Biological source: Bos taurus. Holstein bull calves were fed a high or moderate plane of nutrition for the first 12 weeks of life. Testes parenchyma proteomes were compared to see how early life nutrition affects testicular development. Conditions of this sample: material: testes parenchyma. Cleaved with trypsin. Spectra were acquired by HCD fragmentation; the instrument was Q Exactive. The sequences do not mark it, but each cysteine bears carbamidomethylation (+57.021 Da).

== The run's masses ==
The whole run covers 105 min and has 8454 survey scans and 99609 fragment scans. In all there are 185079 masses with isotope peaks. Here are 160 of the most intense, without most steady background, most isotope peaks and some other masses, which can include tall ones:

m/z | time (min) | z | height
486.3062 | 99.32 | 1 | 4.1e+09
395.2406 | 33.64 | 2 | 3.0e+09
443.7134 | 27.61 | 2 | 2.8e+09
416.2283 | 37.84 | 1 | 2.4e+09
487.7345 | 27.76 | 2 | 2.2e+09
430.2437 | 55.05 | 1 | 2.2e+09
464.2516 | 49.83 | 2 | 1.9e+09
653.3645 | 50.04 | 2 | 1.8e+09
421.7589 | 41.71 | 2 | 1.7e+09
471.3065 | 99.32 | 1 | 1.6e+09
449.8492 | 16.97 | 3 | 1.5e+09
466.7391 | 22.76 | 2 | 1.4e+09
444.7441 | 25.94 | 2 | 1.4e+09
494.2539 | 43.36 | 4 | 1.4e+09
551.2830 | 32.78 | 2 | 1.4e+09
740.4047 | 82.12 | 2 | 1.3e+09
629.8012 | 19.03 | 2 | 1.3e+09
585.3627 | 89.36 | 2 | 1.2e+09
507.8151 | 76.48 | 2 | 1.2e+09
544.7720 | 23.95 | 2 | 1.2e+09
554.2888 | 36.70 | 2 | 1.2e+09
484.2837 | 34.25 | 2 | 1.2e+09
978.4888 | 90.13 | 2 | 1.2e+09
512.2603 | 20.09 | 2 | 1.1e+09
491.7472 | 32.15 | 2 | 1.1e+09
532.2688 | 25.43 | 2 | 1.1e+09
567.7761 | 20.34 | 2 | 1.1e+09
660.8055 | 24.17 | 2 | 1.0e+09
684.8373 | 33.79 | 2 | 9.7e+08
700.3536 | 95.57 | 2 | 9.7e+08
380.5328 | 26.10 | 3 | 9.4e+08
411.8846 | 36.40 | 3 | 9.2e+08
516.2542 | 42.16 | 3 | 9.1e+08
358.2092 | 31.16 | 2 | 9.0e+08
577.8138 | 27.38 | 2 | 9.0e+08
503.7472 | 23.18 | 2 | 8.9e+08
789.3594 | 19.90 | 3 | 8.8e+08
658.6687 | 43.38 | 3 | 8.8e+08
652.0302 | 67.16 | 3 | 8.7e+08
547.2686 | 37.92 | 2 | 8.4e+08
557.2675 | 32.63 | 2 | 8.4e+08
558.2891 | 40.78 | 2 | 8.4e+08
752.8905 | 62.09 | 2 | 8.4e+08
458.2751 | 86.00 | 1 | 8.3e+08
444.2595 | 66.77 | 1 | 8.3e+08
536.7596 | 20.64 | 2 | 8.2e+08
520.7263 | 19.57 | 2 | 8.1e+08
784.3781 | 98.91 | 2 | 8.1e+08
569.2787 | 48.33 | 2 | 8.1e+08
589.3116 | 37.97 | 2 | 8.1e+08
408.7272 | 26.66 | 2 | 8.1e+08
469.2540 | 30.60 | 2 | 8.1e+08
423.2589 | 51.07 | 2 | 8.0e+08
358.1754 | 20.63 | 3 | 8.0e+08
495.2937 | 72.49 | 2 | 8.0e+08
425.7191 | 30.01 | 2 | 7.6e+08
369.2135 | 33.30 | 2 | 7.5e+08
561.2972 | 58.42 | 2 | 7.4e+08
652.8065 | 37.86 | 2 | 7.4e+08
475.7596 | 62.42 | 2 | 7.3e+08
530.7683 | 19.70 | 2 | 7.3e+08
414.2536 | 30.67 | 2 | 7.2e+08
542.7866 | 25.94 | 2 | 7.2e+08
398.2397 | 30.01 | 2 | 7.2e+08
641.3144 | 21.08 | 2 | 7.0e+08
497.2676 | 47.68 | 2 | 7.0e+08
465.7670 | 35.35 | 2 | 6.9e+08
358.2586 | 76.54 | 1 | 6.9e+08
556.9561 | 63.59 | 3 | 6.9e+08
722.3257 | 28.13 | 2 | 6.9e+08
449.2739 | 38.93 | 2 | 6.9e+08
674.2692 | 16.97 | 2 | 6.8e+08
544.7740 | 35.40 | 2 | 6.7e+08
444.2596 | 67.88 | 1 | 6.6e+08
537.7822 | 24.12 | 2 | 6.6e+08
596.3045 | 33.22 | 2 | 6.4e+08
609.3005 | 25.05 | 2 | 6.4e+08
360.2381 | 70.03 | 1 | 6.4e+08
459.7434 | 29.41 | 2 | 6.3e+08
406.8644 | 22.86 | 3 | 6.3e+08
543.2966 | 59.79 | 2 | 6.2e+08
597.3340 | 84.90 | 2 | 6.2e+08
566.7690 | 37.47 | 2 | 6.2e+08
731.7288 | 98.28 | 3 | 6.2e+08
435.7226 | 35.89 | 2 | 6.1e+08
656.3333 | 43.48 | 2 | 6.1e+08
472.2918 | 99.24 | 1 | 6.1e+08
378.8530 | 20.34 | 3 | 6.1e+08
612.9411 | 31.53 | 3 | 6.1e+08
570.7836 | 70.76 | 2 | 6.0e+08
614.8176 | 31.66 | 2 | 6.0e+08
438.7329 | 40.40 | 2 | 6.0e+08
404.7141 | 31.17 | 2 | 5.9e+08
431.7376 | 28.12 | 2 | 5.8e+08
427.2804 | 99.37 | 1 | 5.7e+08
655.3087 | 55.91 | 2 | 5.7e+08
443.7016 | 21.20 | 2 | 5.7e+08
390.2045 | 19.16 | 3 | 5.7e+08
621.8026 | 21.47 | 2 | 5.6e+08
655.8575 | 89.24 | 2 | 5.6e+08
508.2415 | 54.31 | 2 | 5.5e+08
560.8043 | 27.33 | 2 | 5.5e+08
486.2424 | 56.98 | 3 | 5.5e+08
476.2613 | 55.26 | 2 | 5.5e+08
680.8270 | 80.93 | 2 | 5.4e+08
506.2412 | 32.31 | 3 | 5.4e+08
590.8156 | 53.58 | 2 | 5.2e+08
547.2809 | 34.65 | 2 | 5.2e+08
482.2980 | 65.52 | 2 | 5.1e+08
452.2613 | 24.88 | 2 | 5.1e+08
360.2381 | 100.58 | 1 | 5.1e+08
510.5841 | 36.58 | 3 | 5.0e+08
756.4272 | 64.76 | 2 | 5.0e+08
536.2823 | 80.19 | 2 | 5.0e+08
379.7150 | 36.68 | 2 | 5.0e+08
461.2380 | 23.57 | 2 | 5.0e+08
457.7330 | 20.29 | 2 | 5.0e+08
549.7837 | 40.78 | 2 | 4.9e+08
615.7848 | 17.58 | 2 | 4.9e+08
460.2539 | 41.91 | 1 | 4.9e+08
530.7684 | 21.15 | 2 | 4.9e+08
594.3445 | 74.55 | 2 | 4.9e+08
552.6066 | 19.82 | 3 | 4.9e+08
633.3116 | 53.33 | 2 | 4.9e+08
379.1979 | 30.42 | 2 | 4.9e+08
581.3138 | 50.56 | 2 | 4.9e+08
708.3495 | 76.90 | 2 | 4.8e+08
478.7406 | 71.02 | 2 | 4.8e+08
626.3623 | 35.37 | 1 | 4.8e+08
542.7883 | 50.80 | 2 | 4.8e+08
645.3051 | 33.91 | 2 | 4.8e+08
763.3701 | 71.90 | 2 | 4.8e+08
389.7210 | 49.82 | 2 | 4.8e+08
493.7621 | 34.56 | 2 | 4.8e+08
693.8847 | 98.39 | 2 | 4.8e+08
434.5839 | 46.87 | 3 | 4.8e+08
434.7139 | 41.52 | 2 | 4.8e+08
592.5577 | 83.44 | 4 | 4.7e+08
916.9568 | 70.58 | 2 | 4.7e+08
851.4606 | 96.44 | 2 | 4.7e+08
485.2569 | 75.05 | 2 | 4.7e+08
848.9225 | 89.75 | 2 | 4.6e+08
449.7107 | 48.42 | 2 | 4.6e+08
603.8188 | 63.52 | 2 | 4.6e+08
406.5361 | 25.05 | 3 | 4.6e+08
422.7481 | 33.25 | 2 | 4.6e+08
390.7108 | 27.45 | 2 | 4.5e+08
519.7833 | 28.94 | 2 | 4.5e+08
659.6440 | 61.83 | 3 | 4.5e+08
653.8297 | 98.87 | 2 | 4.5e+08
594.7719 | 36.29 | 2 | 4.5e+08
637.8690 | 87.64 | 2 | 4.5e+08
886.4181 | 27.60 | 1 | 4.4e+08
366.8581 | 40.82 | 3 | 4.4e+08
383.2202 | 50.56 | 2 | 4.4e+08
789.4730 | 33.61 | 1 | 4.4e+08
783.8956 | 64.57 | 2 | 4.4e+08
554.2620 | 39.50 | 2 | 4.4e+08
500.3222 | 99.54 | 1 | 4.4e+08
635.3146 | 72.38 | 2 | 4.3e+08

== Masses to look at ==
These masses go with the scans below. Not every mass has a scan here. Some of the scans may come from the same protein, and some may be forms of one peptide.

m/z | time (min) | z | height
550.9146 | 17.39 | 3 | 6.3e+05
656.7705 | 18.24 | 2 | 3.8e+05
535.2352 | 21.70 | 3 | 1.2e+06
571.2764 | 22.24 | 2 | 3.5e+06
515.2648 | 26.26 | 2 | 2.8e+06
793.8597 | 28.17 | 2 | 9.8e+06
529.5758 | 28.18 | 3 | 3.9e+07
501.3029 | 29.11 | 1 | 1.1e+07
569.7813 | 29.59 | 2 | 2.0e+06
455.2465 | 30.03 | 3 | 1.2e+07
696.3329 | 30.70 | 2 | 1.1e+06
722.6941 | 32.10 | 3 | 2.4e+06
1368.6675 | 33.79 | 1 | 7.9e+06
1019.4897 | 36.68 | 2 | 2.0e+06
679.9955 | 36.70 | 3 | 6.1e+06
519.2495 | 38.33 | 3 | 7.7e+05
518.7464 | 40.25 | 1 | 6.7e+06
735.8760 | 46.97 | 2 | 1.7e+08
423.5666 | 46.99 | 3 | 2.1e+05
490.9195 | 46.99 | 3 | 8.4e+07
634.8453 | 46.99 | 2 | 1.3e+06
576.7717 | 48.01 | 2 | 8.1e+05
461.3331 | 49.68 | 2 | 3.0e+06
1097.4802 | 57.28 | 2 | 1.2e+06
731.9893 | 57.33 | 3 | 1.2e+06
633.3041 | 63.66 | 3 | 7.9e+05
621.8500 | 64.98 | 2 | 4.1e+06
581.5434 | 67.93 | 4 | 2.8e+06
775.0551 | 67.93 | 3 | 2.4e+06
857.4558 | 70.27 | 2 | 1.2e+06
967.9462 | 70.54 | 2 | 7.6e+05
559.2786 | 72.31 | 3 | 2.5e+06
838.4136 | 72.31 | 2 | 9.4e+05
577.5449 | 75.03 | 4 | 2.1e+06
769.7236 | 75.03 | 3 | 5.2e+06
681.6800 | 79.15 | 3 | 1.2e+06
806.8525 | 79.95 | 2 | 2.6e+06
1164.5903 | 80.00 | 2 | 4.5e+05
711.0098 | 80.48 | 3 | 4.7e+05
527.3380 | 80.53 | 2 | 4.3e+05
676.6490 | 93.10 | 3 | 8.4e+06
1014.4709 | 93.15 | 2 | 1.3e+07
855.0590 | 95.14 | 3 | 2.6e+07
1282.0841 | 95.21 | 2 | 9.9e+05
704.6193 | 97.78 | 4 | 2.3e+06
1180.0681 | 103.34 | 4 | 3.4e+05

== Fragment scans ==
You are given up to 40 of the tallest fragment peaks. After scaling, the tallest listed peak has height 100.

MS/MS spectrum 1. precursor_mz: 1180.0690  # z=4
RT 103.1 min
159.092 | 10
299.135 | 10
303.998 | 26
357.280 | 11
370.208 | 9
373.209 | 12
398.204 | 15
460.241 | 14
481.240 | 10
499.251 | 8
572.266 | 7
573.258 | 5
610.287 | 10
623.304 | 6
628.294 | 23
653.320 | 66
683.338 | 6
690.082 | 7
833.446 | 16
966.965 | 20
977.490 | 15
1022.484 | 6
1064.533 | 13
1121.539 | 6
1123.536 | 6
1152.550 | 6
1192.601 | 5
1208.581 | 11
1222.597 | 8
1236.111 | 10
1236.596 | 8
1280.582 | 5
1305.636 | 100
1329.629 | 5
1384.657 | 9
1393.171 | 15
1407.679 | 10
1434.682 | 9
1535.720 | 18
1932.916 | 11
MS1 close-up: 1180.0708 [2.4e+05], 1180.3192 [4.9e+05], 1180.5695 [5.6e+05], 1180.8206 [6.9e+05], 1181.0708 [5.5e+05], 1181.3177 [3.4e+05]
Peak identities: no assignments
Possible peptides: no reliable match

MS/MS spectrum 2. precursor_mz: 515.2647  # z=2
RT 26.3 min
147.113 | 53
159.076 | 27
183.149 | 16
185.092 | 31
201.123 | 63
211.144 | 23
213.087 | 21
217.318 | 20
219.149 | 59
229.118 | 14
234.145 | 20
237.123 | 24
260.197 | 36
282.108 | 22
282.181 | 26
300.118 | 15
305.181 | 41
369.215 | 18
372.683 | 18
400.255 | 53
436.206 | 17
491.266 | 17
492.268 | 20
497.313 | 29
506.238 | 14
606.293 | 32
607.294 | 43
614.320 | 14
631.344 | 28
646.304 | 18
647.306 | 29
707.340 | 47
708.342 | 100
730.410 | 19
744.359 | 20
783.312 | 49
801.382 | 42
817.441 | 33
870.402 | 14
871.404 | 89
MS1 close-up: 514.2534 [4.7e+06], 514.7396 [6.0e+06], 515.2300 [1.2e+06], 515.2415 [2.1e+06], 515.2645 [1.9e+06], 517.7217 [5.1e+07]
Peak identities: y1 +K = 147.113, y2 +L = 260.197, b2 +SL = 201.123
Possible peptides:
#1 SLGANPDDLK (very likely, 90%)
Likely also present: GTYTDCAIK (2+), giving b2 = 159.076, y4 = 491.266, y5 = 606.293, y6 = 707.340, y7 = 870.402

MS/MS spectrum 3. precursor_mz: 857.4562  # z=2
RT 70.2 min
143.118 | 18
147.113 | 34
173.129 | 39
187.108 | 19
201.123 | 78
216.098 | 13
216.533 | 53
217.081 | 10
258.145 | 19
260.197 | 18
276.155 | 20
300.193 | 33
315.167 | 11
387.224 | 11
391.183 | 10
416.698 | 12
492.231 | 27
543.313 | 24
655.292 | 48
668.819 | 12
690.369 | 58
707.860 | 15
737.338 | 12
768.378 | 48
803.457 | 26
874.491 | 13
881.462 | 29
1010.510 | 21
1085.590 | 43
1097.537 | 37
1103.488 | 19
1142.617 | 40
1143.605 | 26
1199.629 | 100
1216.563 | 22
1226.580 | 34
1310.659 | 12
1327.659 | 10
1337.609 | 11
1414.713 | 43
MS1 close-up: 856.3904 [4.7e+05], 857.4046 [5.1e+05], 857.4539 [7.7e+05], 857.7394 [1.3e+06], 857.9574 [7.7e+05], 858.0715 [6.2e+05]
Peak identities: y1 +K = 147.113, y2 +L = 260.197, y6 = 690.369, y7 +I = 803.457, y8 +A = 874.491, y10 +PN = 1085.590, y11 +G = 1142.617, y12 +G = 1199.629, y14 +SQ = 1414.713, y14^2 = 707.860, b2 +SL = 201.123, b3 +V = 300.193, b4 +S = 387.224, y13-NH3 = 1310.659, a2 = 173.129, int VS = 187.108, int SQ = 216.098, int SE = 217.081, int VSQ = 315.167
Possible peptides:
#1 SLVSQGGPNAISEDVLK (near certain, 99%)

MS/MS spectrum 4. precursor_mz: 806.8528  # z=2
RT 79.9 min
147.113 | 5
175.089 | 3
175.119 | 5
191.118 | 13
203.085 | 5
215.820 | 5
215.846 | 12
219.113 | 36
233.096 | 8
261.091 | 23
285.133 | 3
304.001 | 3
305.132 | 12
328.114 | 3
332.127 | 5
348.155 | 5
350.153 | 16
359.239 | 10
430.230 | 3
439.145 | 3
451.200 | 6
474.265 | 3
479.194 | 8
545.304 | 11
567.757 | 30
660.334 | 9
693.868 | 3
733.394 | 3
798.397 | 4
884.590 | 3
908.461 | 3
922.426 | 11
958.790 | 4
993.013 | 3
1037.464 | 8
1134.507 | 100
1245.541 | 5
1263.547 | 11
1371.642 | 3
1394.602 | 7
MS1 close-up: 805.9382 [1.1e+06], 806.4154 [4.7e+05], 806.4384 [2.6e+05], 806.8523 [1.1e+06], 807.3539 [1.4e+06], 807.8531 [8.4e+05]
Peak identities: y1 +R = 175.119, y3 +AL = 359.239, y4 +D = 474.265, y5 +A = 545.304, y6 +D = 660.334, y8 +DF = 922.426, y9 +D = 1037.464, y10 +P = 1134.507, y10^2 = 567.757, y11 +E = 1263.547, y12 +M = 1394.602, b2 +FA = 219.113, b3 +M = 350.153, b4 +E = 479.194, y11-H2O = 1245.541, a2 = 191.118, a4 = 451.200, int AM-CO = 175.089, int AM = 203.085, int ME-CO = 233.096, int ME = 261.091, int PDD = 328.114, int AME = 332.127
Possible peptides:
#1 FAMEPDDFDADALR (near certain, 99%)

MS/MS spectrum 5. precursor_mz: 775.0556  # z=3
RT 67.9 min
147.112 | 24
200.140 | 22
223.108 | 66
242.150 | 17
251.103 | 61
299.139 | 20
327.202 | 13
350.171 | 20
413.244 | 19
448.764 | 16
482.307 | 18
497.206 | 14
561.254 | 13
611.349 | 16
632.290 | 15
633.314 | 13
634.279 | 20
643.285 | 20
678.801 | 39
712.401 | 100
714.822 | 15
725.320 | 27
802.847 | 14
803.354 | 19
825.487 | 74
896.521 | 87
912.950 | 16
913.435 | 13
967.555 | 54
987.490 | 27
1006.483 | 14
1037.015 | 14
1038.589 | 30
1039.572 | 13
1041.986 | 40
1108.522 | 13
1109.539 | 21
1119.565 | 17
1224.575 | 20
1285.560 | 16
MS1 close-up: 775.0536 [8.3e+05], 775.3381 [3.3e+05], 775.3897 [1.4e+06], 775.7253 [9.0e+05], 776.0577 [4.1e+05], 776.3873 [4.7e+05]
Peak identities: y1 +K = 147.112, y4 +HVV = 482.307, y5 +E = 611.349, y6 +T = 712.401, y7 +I = 825.487, y7^2 = 413.244, y8 +A = 896.521, y8^2 = 448.764, y9 +A = 967.555, y10 +A = 1038.589, y18^2 = 987.490, y19^2 +V = 1037.015, b2 +SY = 251.103, b3 +V = 350.171, b4 +M[Oxidation] = 497.206, b6 +DI = 725.320, b11 = 1285.560, b11^2 = 643.285, b12^2 +A = 678.801, b11-H2O^2 = 634.279, a2 = 223.108, int AAAI = 327.202
Possible peptides:
#1 SYVM[Oxidation]DIKDSTEAAAITEHVVK (near certain, 99%)

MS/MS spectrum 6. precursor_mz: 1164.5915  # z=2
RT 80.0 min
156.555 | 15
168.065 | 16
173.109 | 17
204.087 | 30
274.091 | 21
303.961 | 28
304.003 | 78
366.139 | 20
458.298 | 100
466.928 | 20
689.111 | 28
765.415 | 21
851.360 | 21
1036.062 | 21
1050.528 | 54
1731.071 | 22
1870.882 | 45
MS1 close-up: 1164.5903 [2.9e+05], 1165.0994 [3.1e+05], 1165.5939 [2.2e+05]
Peak identities: y4 = 458.298, y7 +SGY = 765.415, y20^2 = 1050.528, b18 = 1870.882
Possible peptides:
#1 IDATSESALASRFDVSGYPTIK (toss-up, 60%)

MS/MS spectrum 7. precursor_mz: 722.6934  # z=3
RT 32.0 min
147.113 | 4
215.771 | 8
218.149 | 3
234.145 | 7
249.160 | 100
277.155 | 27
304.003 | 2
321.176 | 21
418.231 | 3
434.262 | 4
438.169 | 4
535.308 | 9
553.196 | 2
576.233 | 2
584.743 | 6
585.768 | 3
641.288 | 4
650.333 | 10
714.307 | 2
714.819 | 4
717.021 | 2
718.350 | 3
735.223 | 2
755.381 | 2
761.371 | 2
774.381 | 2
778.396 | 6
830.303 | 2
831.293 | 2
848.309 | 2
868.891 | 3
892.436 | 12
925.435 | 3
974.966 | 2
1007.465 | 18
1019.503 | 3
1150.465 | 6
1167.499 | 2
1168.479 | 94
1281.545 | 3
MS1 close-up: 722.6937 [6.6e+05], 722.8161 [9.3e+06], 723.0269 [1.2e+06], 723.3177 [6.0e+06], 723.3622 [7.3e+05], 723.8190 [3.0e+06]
Peak identities: y1 +K = 147.113, y2 +A = 218.149, y13^2 = 755.381, b15^2 = 868.891, b16^2 +I = 925.435, b17^2 +V = 974.966, precursor-NH3^3 = 717.021
Possible peptides:
#1 KGQEVDYEGSRTQEEIVAK (very likely, 90%)

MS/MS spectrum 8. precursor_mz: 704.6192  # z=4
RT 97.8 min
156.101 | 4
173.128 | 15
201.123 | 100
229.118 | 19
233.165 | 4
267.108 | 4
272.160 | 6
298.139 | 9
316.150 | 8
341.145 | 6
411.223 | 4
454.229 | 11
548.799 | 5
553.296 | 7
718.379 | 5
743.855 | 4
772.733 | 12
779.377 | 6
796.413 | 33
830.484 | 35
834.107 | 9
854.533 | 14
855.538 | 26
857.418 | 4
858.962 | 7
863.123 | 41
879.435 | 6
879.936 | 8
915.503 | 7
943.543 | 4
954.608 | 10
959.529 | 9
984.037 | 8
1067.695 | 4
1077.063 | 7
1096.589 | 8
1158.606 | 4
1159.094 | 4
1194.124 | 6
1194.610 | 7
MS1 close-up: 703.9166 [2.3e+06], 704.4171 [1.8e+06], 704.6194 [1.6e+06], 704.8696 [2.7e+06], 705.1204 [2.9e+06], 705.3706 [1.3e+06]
Peak identities: y8 = 830.484, y9 +E = 959.529, y10 +H = 1096.589, y10^2 = 548.799, y15^2 = 858.962, y16^2 +L = 915.503, y17^2 +H = 984.037, y19^2 +GE = 1077.063, y19^3 = 718.379, y20^2 +Y = 1158.606, y20^3 = 772.733, y21^2 +A = 1194.124, y21^3 = 796.413, y22^3 +I = 834.107, y23^3 +S = 863.123, b2 +DI = 229.118, b3 +S = 316.150, b3-H2O = 298.139, b4-H2O = 411.223, b11-H2O = 1194.610, a2 = 201.123, int EH = 267.108, int SIA = 272.160
Possible peptides:
#1 DISIAYGEHLLQEHLHEPAGLVFAR (very likely, 90%)
Likely also present: DPQLVPILIEAAK (2+), giving b3 = 341.145, b4 = 454.229, b5 = 553.296, y8 = 854.533

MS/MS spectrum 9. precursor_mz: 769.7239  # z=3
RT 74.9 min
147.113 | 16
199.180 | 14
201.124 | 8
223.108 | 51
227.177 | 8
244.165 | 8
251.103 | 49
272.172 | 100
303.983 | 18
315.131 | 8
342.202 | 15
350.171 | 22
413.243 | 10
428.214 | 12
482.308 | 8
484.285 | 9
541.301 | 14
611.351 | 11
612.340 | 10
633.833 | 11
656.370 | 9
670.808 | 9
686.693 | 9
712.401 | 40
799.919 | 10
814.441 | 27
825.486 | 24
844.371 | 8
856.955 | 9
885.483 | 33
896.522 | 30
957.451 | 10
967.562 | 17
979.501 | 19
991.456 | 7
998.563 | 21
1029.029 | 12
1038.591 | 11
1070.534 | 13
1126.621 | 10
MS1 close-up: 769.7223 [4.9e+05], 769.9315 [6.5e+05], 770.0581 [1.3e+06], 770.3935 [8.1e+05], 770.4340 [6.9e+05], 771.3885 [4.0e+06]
Relative to scan 5, this peptide measures about 16.00 Da lighter. The peaks in common include that scan's y4, y5, y6, y7, y7^2, y8, y9 and y10. Moved by the same mass, divided by the ion's charge: scan 5's b12^2 to 670.808, y18^2 to 979.501, y19^2 to 1029.029.
Peak identities: y1 +K = 147.113, y4 +HVV = 482.308, y5 +E = 611.351, y6 +T = 712.401, y7 +I = 825.486, y7^2 = 413.243, y8 +A = 896.522, y9 +A = 967.562, y9^2 = 484.285, y10 +A = 1038.591, y15^2 = 799.919, y18^2 +MDI = 979.501, y19^2 +V = 1029.029, b2 +SY = 251.103, b3 +V = 350.171, b12^2 = 670.808, a2 = 223.108
Possible peptides:
#1 SYVMDIKDSTEAAAITEHVVK (near certain, 99%)
Likely also present: LLDAQLATGGIVDPR (2+), giving b2 = 227.177, y2 = 272.172, b3 = 342.202, b5 = 541.301, y6 = 656.370, y8 = 814.441, y9 = 885.483, y10 = 998.563, y11 = 1126.621

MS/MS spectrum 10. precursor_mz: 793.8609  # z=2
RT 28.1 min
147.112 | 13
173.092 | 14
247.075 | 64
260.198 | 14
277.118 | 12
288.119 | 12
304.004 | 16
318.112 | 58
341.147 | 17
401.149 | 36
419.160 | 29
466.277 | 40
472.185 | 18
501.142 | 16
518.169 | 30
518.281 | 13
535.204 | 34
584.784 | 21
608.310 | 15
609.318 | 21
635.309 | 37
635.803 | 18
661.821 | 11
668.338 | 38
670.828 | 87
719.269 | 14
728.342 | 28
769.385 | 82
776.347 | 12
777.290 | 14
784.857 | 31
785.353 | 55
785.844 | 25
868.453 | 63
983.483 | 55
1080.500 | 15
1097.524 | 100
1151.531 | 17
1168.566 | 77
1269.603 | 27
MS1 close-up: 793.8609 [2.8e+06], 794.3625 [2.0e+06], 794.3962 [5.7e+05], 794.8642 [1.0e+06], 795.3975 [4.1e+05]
Peak identities: y1 +K = 147.112, y3 +RY = 466.277, y5 +SD = 668.338, y6 +T = 769.385, y7 +V = 868.453, y8 +D = 983.483, y9 +N = 1097.524, y10 +A = 1168.566, y10^2 = 584.784, y11 +T = 1269.603, y11^2 = 635.309, y12^2 +A = 670.828, y13^2 +D = 728.342, b2 +MD = 247.075, b3 +A = 318.112, b4 +T = 419.160, b7 +AND = 719.269, y9-NH3 = 1080.500, y10-NH3 = 1151.531, y12-H2O^2 = 661.821, b4-H2O = 401.149, b5-H2O = 472.185, precursor-H2O^2 = 784.857, precursor-NH3^2 = 785.353, int AT = 173.092, int DAT = 288.119
Possible peptides:
#1 MDATANDVTSDRYK (near certain, 99%)

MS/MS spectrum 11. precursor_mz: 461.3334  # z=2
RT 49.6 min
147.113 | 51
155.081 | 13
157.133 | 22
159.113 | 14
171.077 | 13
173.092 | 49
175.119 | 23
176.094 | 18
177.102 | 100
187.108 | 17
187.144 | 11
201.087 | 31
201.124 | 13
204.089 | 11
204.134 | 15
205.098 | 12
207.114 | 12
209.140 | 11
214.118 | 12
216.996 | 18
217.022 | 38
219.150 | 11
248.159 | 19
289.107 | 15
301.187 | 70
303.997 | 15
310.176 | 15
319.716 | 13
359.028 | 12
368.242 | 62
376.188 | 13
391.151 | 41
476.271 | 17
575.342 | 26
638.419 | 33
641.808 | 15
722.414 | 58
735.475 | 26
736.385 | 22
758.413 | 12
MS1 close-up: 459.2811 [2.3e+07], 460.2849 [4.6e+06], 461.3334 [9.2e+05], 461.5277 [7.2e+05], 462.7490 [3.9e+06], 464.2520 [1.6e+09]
Peak identities: no assignments
Possible peptides: unidentified

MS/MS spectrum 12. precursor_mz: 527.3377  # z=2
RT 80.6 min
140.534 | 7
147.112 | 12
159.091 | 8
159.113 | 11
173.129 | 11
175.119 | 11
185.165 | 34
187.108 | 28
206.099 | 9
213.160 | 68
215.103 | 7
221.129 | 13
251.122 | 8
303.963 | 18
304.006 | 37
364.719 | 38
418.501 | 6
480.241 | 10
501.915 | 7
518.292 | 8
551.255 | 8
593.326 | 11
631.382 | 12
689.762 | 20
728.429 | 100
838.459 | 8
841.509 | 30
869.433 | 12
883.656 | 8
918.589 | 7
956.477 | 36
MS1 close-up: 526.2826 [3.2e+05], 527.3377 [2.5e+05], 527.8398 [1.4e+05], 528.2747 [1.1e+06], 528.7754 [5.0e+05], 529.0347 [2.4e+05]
Peak identities: y1 +R = 175.119, y4 +ETI = 518.292, y5 +I = 631.382, y6 +P = 728.429, y6^2 = 364.719, y7 +I = 841.509, b2 +IV = 213.160, a2 = 185.165
Possible peptides:
#1 IVIPIETIR (very likely, 95%)

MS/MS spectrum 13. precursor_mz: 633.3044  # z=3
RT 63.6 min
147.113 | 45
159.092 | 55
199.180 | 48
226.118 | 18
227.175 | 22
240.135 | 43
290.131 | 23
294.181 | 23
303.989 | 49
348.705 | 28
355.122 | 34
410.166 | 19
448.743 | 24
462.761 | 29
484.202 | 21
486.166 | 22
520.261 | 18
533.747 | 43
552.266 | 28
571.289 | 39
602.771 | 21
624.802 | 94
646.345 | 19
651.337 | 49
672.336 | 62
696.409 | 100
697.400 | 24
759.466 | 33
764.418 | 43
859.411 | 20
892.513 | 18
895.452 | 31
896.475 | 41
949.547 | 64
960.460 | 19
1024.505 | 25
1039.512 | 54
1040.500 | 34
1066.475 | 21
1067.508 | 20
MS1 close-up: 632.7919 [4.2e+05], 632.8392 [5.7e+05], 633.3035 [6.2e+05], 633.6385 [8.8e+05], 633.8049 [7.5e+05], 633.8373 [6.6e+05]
Peak identities: y1 +K = 147.113, y5 = 571.289, y6 +T = 672.336, b9 = 1040.500, b2-H2O = 240.135, imm(W) = 159.092
Possible peptides:
#1 EKPQEEPTTWTGYFGK (very likely, 90%)
Likely also present: QNEMLVEEFK (2+), giving y2 = 294.181, y4 = 552.266, y5 = 651.337, y6 = 764.418, y8 = 1024.505

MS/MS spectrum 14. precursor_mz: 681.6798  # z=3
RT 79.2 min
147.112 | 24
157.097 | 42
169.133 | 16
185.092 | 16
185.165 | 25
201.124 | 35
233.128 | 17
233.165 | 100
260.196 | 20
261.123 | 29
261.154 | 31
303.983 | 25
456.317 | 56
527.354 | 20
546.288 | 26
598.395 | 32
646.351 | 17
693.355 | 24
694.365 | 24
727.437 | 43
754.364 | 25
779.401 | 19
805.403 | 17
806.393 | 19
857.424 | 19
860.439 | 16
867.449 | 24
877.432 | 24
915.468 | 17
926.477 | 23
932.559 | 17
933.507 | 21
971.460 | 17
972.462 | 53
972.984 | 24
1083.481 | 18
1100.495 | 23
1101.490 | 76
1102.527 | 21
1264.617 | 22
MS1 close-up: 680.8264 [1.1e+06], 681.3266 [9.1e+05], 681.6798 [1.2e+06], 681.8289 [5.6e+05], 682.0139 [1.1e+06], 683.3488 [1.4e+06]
Peak identities: y1 +K = 147.112, y2 +I = 260.196, y4 +PV = 456.317, y5 +A = 527.354, y6 +A = 598.395, y7 +E = 727.437, y11 = 1264.617, y18^2 = 972.462, b2 +VG = 157.097, b8 = 779.401, b9 +F = 926.477
Possible peptides:
#1 VGADLSHVFCTQ[Deamidated]EAAPVIK (very likely, 95%)

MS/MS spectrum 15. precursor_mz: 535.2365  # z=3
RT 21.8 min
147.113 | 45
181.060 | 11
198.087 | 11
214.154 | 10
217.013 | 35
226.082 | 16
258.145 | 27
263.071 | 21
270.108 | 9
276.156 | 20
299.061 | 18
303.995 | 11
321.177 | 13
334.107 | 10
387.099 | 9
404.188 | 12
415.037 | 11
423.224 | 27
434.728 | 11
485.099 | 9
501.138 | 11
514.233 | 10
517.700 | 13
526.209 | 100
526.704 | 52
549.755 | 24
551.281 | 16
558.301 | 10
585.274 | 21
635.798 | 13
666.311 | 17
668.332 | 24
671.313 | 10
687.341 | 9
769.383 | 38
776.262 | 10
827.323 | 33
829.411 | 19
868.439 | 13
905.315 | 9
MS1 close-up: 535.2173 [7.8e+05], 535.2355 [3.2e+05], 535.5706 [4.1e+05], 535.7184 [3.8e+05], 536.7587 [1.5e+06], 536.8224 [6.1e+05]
Compared with scan 10, this peptide measures about 16.98 Da heavier. Recurring here: scan 10's y1, y5, y6 and y7.
Peak identities: y1 +K = 147.113, y5 = 668.332, y6 +T = 769.383, y7 +V = 868.439, y7^2 = 434.728, y9^2 +N[Deamidated]D = 549.755, y10^2 +A = 585.274, y11^2 +T = 635.798, y12^2 +A = 671.313, b2 +M[Oxidation]D = 263.071, b3 +A = 334.107, b3-CH4SO = 270.108
Possible peptides:
#1 M[Oxidation]DATAN[Deamidated]DVTSDRYK (very likely, 95%)

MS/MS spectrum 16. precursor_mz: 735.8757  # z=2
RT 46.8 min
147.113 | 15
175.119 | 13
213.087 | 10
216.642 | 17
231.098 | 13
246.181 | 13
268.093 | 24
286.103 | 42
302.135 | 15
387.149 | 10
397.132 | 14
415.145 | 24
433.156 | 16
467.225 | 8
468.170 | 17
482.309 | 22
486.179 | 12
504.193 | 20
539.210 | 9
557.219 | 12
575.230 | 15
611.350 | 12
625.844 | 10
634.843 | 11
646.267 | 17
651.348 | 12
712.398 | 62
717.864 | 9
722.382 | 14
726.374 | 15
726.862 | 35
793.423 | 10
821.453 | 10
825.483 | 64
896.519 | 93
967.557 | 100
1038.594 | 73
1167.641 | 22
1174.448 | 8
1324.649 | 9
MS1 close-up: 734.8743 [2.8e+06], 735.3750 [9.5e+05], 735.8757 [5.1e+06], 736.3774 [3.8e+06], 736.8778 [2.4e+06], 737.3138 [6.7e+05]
Relative to scan 9, this peptide measures about 836.41 Da lighter. Recurring here: that scan's y1, y4, y5, y6, y7, y8, y9 and y10.
Peak identities: y1 +K = 147.113, y2 +V = 246.181, y4 +HV = 482.309, y5 +E = 611.350, y6 +T = 712.398, y7 +I = 825.483, y8 +A = 896.519, y9 +A = 967.557, y10 +A = 1038.594, y11 +E = 1167.641, y12^2 +T = 634.843, b4 = 433.156, b5 +A = 504.193, b6 +A = 575.230, b7 +A = 646.267, b13 = 1324.649, y12-H2O^2 = 625.844, b3-H2O = 286.103, b4-H2O = 415.145, b5-H2O = 486.179, b6-H2O = 557.219, precursor-H2O^2 = 726.862, int TE-H2O = 213.087, int TE = 231.098, int TEA = 302.135, int TEHV = 467.225
Possible peptides:
#1 DSTEAAAITEHVVK (near certain, 99%)

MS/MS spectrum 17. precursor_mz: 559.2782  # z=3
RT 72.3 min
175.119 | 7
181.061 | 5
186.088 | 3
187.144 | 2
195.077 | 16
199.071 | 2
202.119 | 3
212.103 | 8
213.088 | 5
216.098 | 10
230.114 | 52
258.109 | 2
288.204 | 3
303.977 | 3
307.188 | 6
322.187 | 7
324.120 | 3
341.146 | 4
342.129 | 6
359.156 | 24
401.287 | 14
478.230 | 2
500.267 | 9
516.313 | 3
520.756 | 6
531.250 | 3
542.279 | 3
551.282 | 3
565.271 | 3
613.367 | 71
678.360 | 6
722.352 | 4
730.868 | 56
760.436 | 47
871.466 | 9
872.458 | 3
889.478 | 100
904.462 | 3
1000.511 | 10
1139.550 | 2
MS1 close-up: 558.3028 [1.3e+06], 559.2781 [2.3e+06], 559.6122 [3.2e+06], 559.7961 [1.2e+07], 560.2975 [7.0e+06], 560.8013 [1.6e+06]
Peak identities: y1 +R = 175.119, y2 +F = 322.187, y4 +NE = 565.271, y5 +L = 678.360, y11^2 = 730.868, b2 +SQ = 216.098, y11-NH3^2 = 722.352, b2-NH3 = 199.071
Possible peptides:
#1 SQPERDWVLNEFR (very likely, 90%)
Likely also present: TQEFPDILR (2+), giving b2 = 230.114, y2 = 288.204, b3 = 359.156, y3 = 401.287, y4 = 516.313, y5 = 613.367, y6 = 760.436, y7 = 889.478

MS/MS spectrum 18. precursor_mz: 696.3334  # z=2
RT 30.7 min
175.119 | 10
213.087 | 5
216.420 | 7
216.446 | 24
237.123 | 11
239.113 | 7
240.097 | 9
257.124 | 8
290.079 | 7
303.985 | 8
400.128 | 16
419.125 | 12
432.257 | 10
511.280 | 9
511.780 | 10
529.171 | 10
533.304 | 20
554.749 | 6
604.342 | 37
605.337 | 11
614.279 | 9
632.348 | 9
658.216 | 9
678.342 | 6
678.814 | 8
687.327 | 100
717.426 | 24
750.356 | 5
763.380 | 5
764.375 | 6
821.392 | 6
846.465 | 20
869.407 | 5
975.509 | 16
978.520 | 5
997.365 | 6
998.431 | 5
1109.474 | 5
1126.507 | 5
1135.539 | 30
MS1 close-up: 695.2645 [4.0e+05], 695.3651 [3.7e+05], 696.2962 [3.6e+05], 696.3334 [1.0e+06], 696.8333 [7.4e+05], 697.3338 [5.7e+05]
Peak identities: y1 +R = 175.119, y4 +GTV = 432.257, y5 +T = 533.304, y6 +A = 604.342, y7 +L = 717.426, y8 +E = 846.465, y9 +E = 975.509, y10 +C = 1135.539, b2 +QQ = 257.124, b2-H2O = 239.113, b2-NH3 = 240.097, b3-NH3 = 400.128, b4-NH3 = 529.171, b5-NH3 = 658.216, precursor-H2O^2 = 687.327, int CE = 290.079, int CEE = 419.125
Possible peptides:
#1 QQCEELATGTVR (near certain, 99%)

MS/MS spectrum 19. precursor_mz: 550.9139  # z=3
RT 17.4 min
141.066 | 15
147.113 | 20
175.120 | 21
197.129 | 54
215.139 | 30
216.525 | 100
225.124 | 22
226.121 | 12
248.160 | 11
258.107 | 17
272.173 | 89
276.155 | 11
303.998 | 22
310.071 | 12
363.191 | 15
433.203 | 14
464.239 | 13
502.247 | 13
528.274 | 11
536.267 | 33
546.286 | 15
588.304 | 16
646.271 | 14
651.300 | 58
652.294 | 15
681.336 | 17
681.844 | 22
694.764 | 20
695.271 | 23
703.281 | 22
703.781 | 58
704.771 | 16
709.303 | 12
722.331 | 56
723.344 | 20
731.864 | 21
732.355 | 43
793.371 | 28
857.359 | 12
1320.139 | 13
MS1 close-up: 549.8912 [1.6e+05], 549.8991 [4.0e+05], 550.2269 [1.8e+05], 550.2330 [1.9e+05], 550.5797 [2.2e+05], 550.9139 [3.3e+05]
Peak identities: y1 +K = 147.113, y2 +T = 248.160, y6 = 536.267, y7 +D = 651.300, y8 +A = 722.331, y9 +A = 793.371, b8 = 857.359, int AAD = 258.107
Possible peptides:
#1 AAQEAEQEAADGSSGTK via the M+1 peak (very likely, 90%)

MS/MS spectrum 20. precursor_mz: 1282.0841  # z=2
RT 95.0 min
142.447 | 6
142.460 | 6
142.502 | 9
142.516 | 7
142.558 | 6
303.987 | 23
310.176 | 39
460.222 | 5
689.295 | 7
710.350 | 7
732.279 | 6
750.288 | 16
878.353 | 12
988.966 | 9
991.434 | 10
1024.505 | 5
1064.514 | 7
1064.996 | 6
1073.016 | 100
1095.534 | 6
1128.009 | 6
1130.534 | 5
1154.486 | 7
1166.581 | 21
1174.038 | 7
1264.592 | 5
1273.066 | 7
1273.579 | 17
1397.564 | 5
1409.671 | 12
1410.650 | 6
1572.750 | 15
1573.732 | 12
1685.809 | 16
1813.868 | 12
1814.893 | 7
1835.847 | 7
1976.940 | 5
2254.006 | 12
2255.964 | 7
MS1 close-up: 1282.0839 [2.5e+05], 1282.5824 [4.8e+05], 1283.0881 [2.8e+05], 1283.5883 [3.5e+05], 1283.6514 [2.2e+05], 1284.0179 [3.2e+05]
Peak identities: y2 +YK = 310.176, y5 +RED = 710.350, y8 +NSL = 1024.505, y9 +A = 1095.534, y10 +A = 1166.581, y12 +QD = 1409.671, y13 +Y = 1572.750, y14 +L = 1685.809, y15 +Q = 1813.868, y16 +Y = 1976.940, y16^2 = 988.966, y18^2 +PA = 1073.016, y19^2 +D = 1130.534, y20^2 +S = 1174.038, b7 = 750.288, b8 +Q = 878.353, b9 +L = 991.434, b10 +Y = 1154.486, b12 +QD = 1397.564, b20 = 2254.006, y11-NH3 = 1264.592, y18-NH3^2 = 1064.514, b7-H2O = 732.279, precursor-H2O^2 = 1273.066, precursor-NH3^2 = 1273.579, int PAYQ = 460.222
Possible peptides:
#1 SESDPAYQLYQDAANSLREDYK (near certain, 99%)

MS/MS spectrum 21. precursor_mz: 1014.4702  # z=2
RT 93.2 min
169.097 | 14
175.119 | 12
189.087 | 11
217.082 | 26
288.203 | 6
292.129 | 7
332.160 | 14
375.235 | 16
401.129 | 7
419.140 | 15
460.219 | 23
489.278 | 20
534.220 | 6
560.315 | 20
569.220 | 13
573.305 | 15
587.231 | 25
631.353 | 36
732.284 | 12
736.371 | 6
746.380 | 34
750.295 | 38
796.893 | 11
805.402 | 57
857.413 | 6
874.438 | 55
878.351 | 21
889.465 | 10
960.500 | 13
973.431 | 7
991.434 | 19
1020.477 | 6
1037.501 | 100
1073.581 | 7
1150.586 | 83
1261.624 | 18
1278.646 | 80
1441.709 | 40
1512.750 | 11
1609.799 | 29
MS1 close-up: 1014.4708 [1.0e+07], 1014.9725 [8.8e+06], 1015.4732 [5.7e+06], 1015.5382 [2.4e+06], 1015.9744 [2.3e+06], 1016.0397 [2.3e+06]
Relative to scan 20, the neutral mass is about 535.23 Da lighter. The peaks in common include that scan's b7, b8 and b9. Shifted by that mass: that scan's y5 to 175.119 (y1 here), y8 to 489.278 (y4 here), y9 to 560.315 (y5 here), y10 to 631.353 (y6 here), y12 to 874.438 (y8 here).
Peak identities: y1 +R = 175.119, y2 +L = 288.203, y3 +S = 375.235, y4 +N = 489.278, y5 +A = 560.315, y6 +A = 631.353, y7 +D = 746.380, y8 +Q = 874.438, y9 +Y = 1037.501, y10 +L = 1150.586, y11 +Q = 1278.646, y12 +Y = 1441.709, y13 +A = 1512.750, y14 +P = 1609.799, y14^2 = 805.402, b2 +SE = 217.082, b4 +SD = 419.140, b6 +PA = 587.231, b7 +Y = 750.295, b8 +Q = 878.351, b9 +L = 991.434, y8-NH3 = 857.413, y9-NH3 = 1020.477, y11-NH3 = 1261.624, y14-NH3^2 = 796.893, b4-H2O = 401.129, b6-H2O = 569.220, b7-H2O = 732.284, b9-H2O = 973.431, a2 = 189.087, int PA = 169.097, int YQ = 292.129, int PAY = 332.160, int PAYQ = 460.219, int PAYQL = 573.305, int PAYQLY = 736.371
Possible peptides:
#1 SESDPAYQLYQDAANSLR (near certain, 99%)

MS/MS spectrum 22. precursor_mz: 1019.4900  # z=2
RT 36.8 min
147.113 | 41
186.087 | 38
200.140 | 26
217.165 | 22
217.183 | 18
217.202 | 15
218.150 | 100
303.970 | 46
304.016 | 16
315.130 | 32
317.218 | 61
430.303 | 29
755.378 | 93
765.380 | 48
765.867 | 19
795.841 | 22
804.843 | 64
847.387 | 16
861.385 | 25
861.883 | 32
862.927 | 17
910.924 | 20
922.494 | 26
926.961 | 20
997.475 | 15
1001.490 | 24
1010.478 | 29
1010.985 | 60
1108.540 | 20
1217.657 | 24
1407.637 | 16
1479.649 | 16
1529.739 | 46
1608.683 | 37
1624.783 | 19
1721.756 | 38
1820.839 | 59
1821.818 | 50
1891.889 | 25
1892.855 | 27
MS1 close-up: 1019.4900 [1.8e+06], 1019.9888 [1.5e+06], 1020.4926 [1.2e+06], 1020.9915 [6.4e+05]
Against scan 7, this peptide measures about 128.09 Da lighter. The peaks in common include scan 7's y1, y2 and y13^2. Moved by the same mass, divided by the ion's charge: scan 7's b15^2 to 804.843 (b14^2 here), b16^2 to 861.385 (b15^2 here), b17^2 to 910.924 (b16^2 here).
Peak identities: y1 +K = 147.113, y2 +A = 218.150, y3 +V = 317.218, y4 +I = 430.303, y11 = 1217.657, y13^2 +YE = 755.378, y14 +D = 1624.783, y16^2 +EV = 926.961, b2 +GQ = 186.087, b3 +E = 315.130, b13 = 1479.649, b14 +E = 1608.683, b14^2 = 804.843, b15 +I = 1721.756, b15^2 = 861.385, b16 +V = 1820.839, b16^2 = 910.924, b17 +A = 1891.889, y2-H2O = 200.140, b14-H2O^2 = 795.841, precursor-H2O^2 = 1010.478, precursor-NH3^2 = 1010.985, b15^2+i = 861.883
Possible peptides:
#1 GQEVDYEGSRTQEEIVAK (near certain, 99%)

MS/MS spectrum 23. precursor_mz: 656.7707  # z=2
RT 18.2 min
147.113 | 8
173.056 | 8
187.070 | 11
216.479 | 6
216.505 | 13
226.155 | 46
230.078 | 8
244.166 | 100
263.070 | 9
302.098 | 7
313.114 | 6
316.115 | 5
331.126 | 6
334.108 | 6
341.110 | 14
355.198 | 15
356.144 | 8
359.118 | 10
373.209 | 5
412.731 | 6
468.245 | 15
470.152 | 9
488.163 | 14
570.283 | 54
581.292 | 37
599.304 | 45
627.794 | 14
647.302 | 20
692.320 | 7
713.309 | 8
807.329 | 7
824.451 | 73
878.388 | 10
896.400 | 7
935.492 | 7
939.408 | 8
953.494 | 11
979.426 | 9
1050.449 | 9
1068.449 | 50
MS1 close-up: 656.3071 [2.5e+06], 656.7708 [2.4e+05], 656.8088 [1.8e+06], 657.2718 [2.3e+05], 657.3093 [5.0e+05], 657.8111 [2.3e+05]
Peak identities: y6 = 692.320, y8 +AN[Deamidated] = 878.388, y9 +T = 979.426, y10 +A = 1050.449, b2 +M[Oxidation]D = 263.070, b3 +A = 334.108
Possible peptides:
#1 M[Oxidation]DATAN[Deamidated]DVTSDR (long shot, 35%)

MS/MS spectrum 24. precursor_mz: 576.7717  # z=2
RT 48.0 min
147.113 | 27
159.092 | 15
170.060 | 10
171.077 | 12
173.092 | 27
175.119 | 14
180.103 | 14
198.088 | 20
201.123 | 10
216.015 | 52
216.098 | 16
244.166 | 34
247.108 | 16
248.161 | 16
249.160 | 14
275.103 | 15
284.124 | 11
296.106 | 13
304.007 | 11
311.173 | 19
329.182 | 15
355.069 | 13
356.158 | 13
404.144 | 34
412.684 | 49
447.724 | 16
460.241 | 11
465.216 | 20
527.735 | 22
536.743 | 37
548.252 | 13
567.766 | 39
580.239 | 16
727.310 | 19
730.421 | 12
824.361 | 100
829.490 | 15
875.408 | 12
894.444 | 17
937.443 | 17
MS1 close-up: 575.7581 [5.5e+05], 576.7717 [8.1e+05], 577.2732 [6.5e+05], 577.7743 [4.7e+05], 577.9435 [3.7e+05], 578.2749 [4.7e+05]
Peak identities: y1 +K = 147.113, y4 +TCG = 465.216, y5 +D = 580.239, y6 +F = 727.310, y7 +P = 824.361, y7^2 = 412.684, y8 +L = 937.443, b2 +QS = 216.098, b3 +L = 329.182, b2-H2O = 198.088, b3-H2O = 311.173, precursor-H2O^2 = 567.766, int SL = 201.123
Possible peptides:
#1 QSLPFDTCGK (near certain, 99%)

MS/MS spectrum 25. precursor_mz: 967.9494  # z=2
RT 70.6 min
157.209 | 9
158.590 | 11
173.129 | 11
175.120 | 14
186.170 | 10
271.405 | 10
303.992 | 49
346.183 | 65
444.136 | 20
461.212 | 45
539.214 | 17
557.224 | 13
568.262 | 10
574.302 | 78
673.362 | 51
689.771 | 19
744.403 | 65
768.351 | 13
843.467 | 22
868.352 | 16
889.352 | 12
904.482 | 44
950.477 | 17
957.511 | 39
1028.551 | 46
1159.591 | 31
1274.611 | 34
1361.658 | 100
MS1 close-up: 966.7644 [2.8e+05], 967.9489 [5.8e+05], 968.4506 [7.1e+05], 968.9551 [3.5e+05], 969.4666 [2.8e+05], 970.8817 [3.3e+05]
Peak identities: y1 +R = 175.120, y3 +GN = 346.183, y4 +D = 461.212, y5 +I = 574.302, y6 +V = 673.362, y7 +A = 744.403, y8 +V = 843.467, y9 +N = 957.511, y10 +A = 1028.551, y11 +M = 1159.591, y12 +D = 1274.611, y13 +S = 1361.658, b5-NH3 = 444.136, b6-NH3 = 557.224, b9-H2O = 889.352
Possible peptides:
#1 SSGDNLSDMANVAVIDGNR (near certain, 99%)

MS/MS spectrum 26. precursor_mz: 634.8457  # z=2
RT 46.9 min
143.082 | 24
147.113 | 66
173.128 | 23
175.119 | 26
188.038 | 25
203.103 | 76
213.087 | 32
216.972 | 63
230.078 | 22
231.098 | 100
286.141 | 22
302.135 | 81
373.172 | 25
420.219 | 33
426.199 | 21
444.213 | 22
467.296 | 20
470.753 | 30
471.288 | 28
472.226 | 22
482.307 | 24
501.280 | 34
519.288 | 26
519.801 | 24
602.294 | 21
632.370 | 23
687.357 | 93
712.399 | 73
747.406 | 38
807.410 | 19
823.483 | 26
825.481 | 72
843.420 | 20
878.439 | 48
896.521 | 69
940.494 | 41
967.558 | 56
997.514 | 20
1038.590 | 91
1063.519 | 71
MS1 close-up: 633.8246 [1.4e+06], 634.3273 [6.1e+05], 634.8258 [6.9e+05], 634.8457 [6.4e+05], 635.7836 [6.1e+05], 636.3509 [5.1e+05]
Relative to scan 16, this peptide measures about 202.06 Da lighter. The two peak together, so the shorter may have broken off the longer in the ion source. Recurring here: that scan's y1, y4, y6, y7, y8, y9 and y10. Shifted by that mass: that scan's b4 to 231.098 (b2 here), b5 to 302.135 (b3 here), b6 to 373.172 (b4 here), b7 to 444.213 (b5 here).
Peak identities: y1 +K = 147.113, y4 +HVV = 482.307, y6 +TE = 712.399, y7 +I = 825.481, y8 +A = 896.521, y9 +A = 967.558, y10 +A = 1038.590, y10^2 = 519.801, b2 +TE = 231.098, b3 +A = 302.135, b4 +A = 373.172, b5 +A = 444.213, b2-H2O = 213.087, b5-H2O = 426.199, a2 = 203.103, int AA = 143.082
Possible peptides:
#1 TEAAAITEHVVK (near certain, 99%)

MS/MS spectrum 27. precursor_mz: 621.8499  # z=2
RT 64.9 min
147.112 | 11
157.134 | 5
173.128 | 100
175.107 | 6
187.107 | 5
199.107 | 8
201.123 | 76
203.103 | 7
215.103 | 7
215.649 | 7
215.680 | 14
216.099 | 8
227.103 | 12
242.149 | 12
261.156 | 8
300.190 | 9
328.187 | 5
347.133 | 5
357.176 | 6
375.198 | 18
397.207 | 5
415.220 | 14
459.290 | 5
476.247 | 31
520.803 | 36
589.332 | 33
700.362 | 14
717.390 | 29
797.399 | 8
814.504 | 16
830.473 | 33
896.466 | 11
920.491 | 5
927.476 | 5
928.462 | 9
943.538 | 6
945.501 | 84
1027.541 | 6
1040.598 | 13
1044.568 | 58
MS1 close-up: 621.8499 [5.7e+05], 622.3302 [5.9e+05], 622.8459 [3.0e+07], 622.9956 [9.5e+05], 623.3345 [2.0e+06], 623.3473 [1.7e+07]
Peak identities: y1 +K = 147.112, y4 +ALQ = 459.290, y7 +LEI = 814.504, y8 +E = 943.538, y9 +P = 1040.598, y9^2 = 520.803, b2 +TT = 203.103, a2 = 175.107
Possible peptides:
#1 TTPELEIALQK (very likely, 90%)
Likely also present: SLVDLQLTNNK (2+), giving b2 = 201.123, y2 = 261.156, b3 = 300.190, y3 = 375.198, b4 = 415.220, y4 = 476.247, y5 = 589.332, y6 = 717.390, y7 = 830.473, y8 = 945.501, y9 = 1044.568

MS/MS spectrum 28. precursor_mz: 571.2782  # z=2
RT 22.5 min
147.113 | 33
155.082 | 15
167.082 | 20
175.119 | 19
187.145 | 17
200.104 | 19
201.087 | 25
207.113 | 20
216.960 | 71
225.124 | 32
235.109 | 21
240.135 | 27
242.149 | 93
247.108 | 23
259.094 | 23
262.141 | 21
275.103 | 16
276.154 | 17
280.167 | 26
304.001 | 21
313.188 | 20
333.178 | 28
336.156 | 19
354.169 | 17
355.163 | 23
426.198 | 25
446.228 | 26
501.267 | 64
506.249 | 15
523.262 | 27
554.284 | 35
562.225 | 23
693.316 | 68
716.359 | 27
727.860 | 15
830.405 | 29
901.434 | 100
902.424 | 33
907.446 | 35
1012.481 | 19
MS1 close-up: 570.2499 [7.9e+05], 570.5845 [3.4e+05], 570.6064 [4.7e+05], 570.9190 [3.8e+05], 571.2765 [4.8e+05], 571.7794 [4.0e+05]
Peak identities: y1 +R = 175.119, y6 = 693.316, y8 +TI = 907.446, b2 +YA = 235.109, b3 +T = 336.156, a2 = 207.113
Possible peptides:
#1 YATISSSEQR (very likely, 90%)

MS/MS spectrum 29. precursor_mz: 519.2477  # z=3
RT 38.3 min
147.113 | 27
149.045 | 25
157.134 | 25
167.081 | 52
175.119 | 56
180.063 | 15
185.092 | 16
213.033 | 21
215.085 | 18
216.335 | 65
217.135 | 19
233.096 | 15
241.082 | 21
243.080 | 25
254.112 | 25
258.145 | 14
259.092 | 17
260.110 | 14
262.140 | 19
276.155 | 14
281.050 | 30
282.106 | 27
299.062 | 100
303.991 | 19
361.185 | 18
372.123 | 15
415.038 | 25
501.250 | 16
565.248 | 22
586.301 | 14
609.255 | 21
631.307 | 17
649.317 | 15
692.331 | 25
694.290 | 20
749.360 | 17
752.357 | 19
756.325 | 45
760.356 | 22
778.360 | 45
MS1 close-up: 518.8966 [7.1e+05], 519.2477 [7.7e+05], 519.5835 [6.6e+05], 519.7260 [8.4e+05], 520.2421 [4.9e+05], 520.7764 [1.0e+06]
Peak identities: y1 +K = 147.113, y2 +D = 262.140, y5 +TSD = 565.248, y6 +E = 694.290, b5 = 586.301, b6 +Y = 749.360, a2 = 157.134
Possible peptides:
#1 AITHYYIETSDDK (very likely, 90%)

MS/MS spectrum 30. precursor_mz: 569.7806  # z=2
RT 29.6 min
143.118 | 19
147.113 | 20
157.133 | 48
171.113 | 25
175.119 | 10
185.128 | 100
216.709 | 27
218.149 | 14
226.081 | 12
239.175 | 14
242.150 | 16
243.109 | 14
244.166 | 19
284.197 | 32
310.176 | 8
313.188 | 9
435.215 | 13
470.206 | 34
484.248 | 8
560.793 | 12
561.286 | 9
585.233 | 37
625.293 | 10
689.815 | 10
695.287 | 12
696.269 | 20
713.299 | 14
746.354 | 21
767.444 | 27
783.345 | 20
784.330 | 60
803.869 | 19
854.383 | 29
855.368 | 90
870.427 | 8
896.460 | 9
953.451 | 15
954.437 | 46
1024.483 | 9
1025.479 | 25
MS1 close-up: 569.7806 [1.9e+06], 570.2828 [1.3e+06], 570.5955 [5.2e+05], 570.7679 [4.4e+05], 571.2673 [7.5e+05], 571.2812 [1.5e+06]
Peak identities: y1 +K = 147.113, y2 +Y = 310.176, y3 +C = 470.206, y4 +N[Deamidated] = 585.233, y5 +Q = 713.299, y6 +A = 784.330, y7 +A = 855.368, y8 +V = 954.437, y9 +A = 1025.479, b2 +IA = 185.128, b3 +V = 284.197, y5-NH3 = 696.269, a2 = 157.133, int AV-CO = 143.118, int AV = 171.113, int AVA = 242.150, int AVAA = 313.188
Possible peptides:
#1 IAVAAQN[Deamidated]CYK (near certain, 99%)

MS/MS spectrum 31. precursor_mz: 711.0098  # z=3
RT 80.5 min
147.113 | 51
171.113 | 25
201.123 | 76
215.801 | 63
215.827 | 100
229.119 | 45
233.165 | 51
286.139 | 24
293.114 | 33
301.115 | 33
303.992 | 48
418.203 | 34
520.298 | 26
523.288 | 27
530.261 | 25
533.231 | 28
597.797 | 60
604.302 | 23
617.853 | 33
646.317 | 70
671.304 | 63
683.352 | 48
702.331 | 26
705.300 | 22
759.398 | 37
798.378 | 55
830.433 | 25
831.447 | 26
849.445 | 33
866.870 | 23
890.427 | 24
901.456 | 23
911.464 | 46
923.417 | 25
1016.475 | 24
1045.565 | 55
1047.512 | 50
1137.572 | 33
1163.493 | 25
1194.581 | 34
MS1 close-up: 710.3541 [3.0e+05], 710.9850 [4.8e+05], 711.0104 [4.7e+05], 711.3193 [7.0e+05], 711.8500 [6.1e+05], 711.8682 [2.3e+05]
Peak identities: y4 = 418.203, y5 +D = 533.231, y6 +L = 646.317, y7 +I = 759.398, y8 +A = 830.433, b2 +DL = 229.119, b3 +G = 286.139, b7 = 702.331, a2 = 201.123
Possible peptides:
#1 DLGLSESGEEVNAAILDEGGR (very likely, 90%)

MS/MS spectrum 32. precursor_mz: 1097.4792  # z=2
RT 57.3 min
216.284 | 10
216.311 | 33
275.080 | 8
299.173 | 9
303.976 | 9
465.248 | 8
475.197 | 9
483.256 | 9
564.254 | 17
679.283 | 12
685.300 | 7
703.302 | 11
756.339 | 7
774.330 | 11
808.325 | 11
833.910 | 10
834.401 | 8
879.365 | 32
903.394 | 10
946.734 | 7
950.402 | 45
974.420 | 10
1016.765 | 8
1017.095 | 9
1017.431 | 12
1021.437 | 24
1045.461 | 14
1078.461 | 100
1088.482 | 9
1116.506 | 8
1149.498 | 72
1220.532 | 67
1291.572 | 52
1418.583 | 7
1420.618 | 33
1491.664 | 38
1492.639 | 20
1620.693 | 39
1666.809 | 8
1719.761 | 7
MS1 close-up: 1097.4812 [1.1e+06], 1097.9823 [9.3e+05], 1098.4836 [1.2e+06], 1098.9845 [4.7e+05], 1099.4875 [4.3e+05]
Peak identities: y5 = 564.254, y6 +D = 679.283, y7 +E = 808.325, y8 +A = 879.365, y9 +A = 950.402, y10 +A = 1021.437, y11 +G = 1078.461, y12 +A = 1149.498, y13 +A = 1220.532, y14 +A = 1291.572, y15 +E = 1420.618, y16 +A = 1491.664, y17 +E = 1620.693, y18 +V = 1719.761, b4 = 475.197, b6 +VE = 703.302, b8 +AE = 903.394, b9 +A = 974.420, b10 +A = 1045.461, b11 +A = 1116.506, b6-H2O = 685.300, b7-H2O = 756.339, precursor-H2O^2 = 1088.482, int NC = 275.080
Possible peptides:
#1 SLNCVEAEAAAGAAAEDSCAAR (near certain, 99%)

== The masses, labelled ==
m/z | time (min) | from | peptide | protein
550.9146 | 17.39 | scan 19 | AAQEAEQEAADGSSGTK via the M+1 peak | LYAR
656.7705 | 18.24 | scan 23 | M[Oxidation]DATAN[Deamidated]DVTSDR (only a guess) | PDIA4, if the peptide is right
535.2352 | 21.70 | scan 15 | M[Oxidation]DATAN[Deamidated]DVTSDRYK | PDIA4
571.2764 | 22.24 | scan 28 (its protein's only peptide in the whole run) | YATISSSEQR | ELL (rests on one peptide)
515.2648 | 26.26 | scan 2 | SLGANPDDLK | KIF16B
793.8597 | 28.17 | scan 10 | MDATANDVTSDRYK | PDIA4
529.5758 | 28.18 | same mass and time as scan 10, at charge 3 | MDATANDVTSDRYK | PDIA4
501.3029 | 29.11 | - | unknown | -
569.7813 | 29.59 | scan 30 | IAVAAQN[Deamidated]CYK | TPI1
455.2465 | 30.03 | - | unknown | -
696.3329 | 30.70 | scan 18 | QQCEELATGTVR | SNX4
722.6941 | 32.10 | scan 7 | KGQEVDYEGSRTQEEIVAK | PDIA4
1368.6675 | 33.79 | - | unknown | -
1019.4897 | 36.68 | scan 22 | GQEVDYEGSRTQEEIVAK | PDIA4
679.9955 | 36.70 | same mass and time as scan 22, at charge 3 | GQEVDYEGSRTQEEIVAK | PDIA4
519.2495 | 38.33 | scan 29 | AITHYYIETSDDK | FHIP2A
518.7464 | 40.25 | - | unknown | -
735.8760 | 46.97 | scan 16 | DSTEAAAITEHVVK | PDIA4
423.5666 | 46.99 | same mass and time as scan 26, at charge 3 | TEAAAITEHVVK | PDIA4
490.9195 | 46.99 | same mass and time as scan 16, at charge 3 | DSTEAAAITEHVVK | PDIA4
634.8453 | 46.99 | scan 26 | TEAAAITEHVVK | PDIA4
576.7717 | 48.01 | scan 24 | QSLPFDTCGK | ELP1
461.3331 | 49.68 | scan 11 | unknown | -
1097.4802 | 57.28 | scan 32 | SLNCVEAEAAAGAAAEDSCAAR | UBFD1
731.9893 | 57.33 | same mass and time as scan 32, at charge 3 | SLNCVEAEAAAGAAAEDSCAAR | UBFD1
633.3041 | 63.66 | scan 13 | EKPQEEPTTWTGYFGK | WIPI2
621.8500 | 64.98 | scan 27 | TTPELEIALQK | ELP1
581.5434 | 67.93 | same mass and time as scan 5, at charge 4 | SYVM[Oxidation]DIKDSTEAAAITEHVVK | PDIA4
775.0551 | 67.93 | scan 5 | SYVM[Oxidation]DIKDSTEAAAITEHVVK | PDIA4
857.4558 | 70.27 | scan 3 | SLVSQGGPNAISEDVLK | FHIP2A
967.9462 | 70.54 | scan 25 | SSGDNLSDMANVAVIDGNR | ELP1
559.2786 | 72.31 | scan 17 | SQPERDWVLNEFR | DDX17
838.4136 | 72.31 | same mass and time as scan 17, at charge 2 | SQPERDWVLNEFR | DDX17
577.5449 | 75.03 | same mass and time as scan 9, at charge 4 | SYVMDIKDSTEAAAITEHVVK | PDIA4
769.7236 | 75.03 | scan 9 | SYVMDIKDSTEAAAITEHVVK | PDIA4
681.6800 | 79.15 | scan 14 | VGADLSHVFCTQ[Deamidated]EAAPVIK | NAXD
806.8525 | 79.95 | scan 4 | FAMEPDDFDADALR | PDIA4
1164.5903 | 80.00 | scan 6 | IDATSESALASRFDVSGYPTIK (uncertain) | PDIA4, if the peptide is right
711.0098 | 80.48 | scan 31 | DLGLSESGEEVNAAILDEGGR | PDIA4
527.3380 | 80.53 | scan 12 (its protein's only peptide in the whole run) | IVIPIETIR | POLA1 (rests on one peptide)
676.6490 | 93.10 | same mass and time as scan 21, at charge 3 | SESDPAYQLYQDAANSLR | PDIA4
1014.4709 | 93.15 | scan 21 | SESDPAYQLYQDAANSLR | PDIA4
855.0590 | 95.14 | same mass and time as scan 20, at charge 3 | SESDPAYQLYQDAANSLREDYK | PDIA4
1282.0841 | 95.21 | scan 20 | SESDPAYQLYQDAANSLREDYK | PDIA4
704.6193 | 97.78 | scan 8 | DISIAYGEHLLQEHLHEPAGLVFAR | ELP1
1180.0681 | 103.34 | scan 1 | unknown | -

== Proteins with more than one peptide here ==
- Scans 3 and 29: 2 peptides of FHF complex subunit HOOK interacting protein 2A (FHIP2A, A0JNG7). These scans cover residues 32-44 and 179-195 of its 765 residues.
- Scans 4, 5, 7, 9, 10, 15, 16, 20, 21, 22, 26 and 31: 10 peptides of Protein disulfide-isomerase A4 (PDIA4, Q29RV1). These scans cover residues 144-162, 313-334, 370-390, 462-482, 484-497 and 581-594 of its 643 residues. Scans 6 and 23 may belong here too.
- Scans 8, 24, 25 and 27: 4 peptides of Elongator complex protein 1 (ELP1, E1BBQ3). These scans cover residues 334-343, 380-398, 847-857 and 987-1011 of its 1344 residues.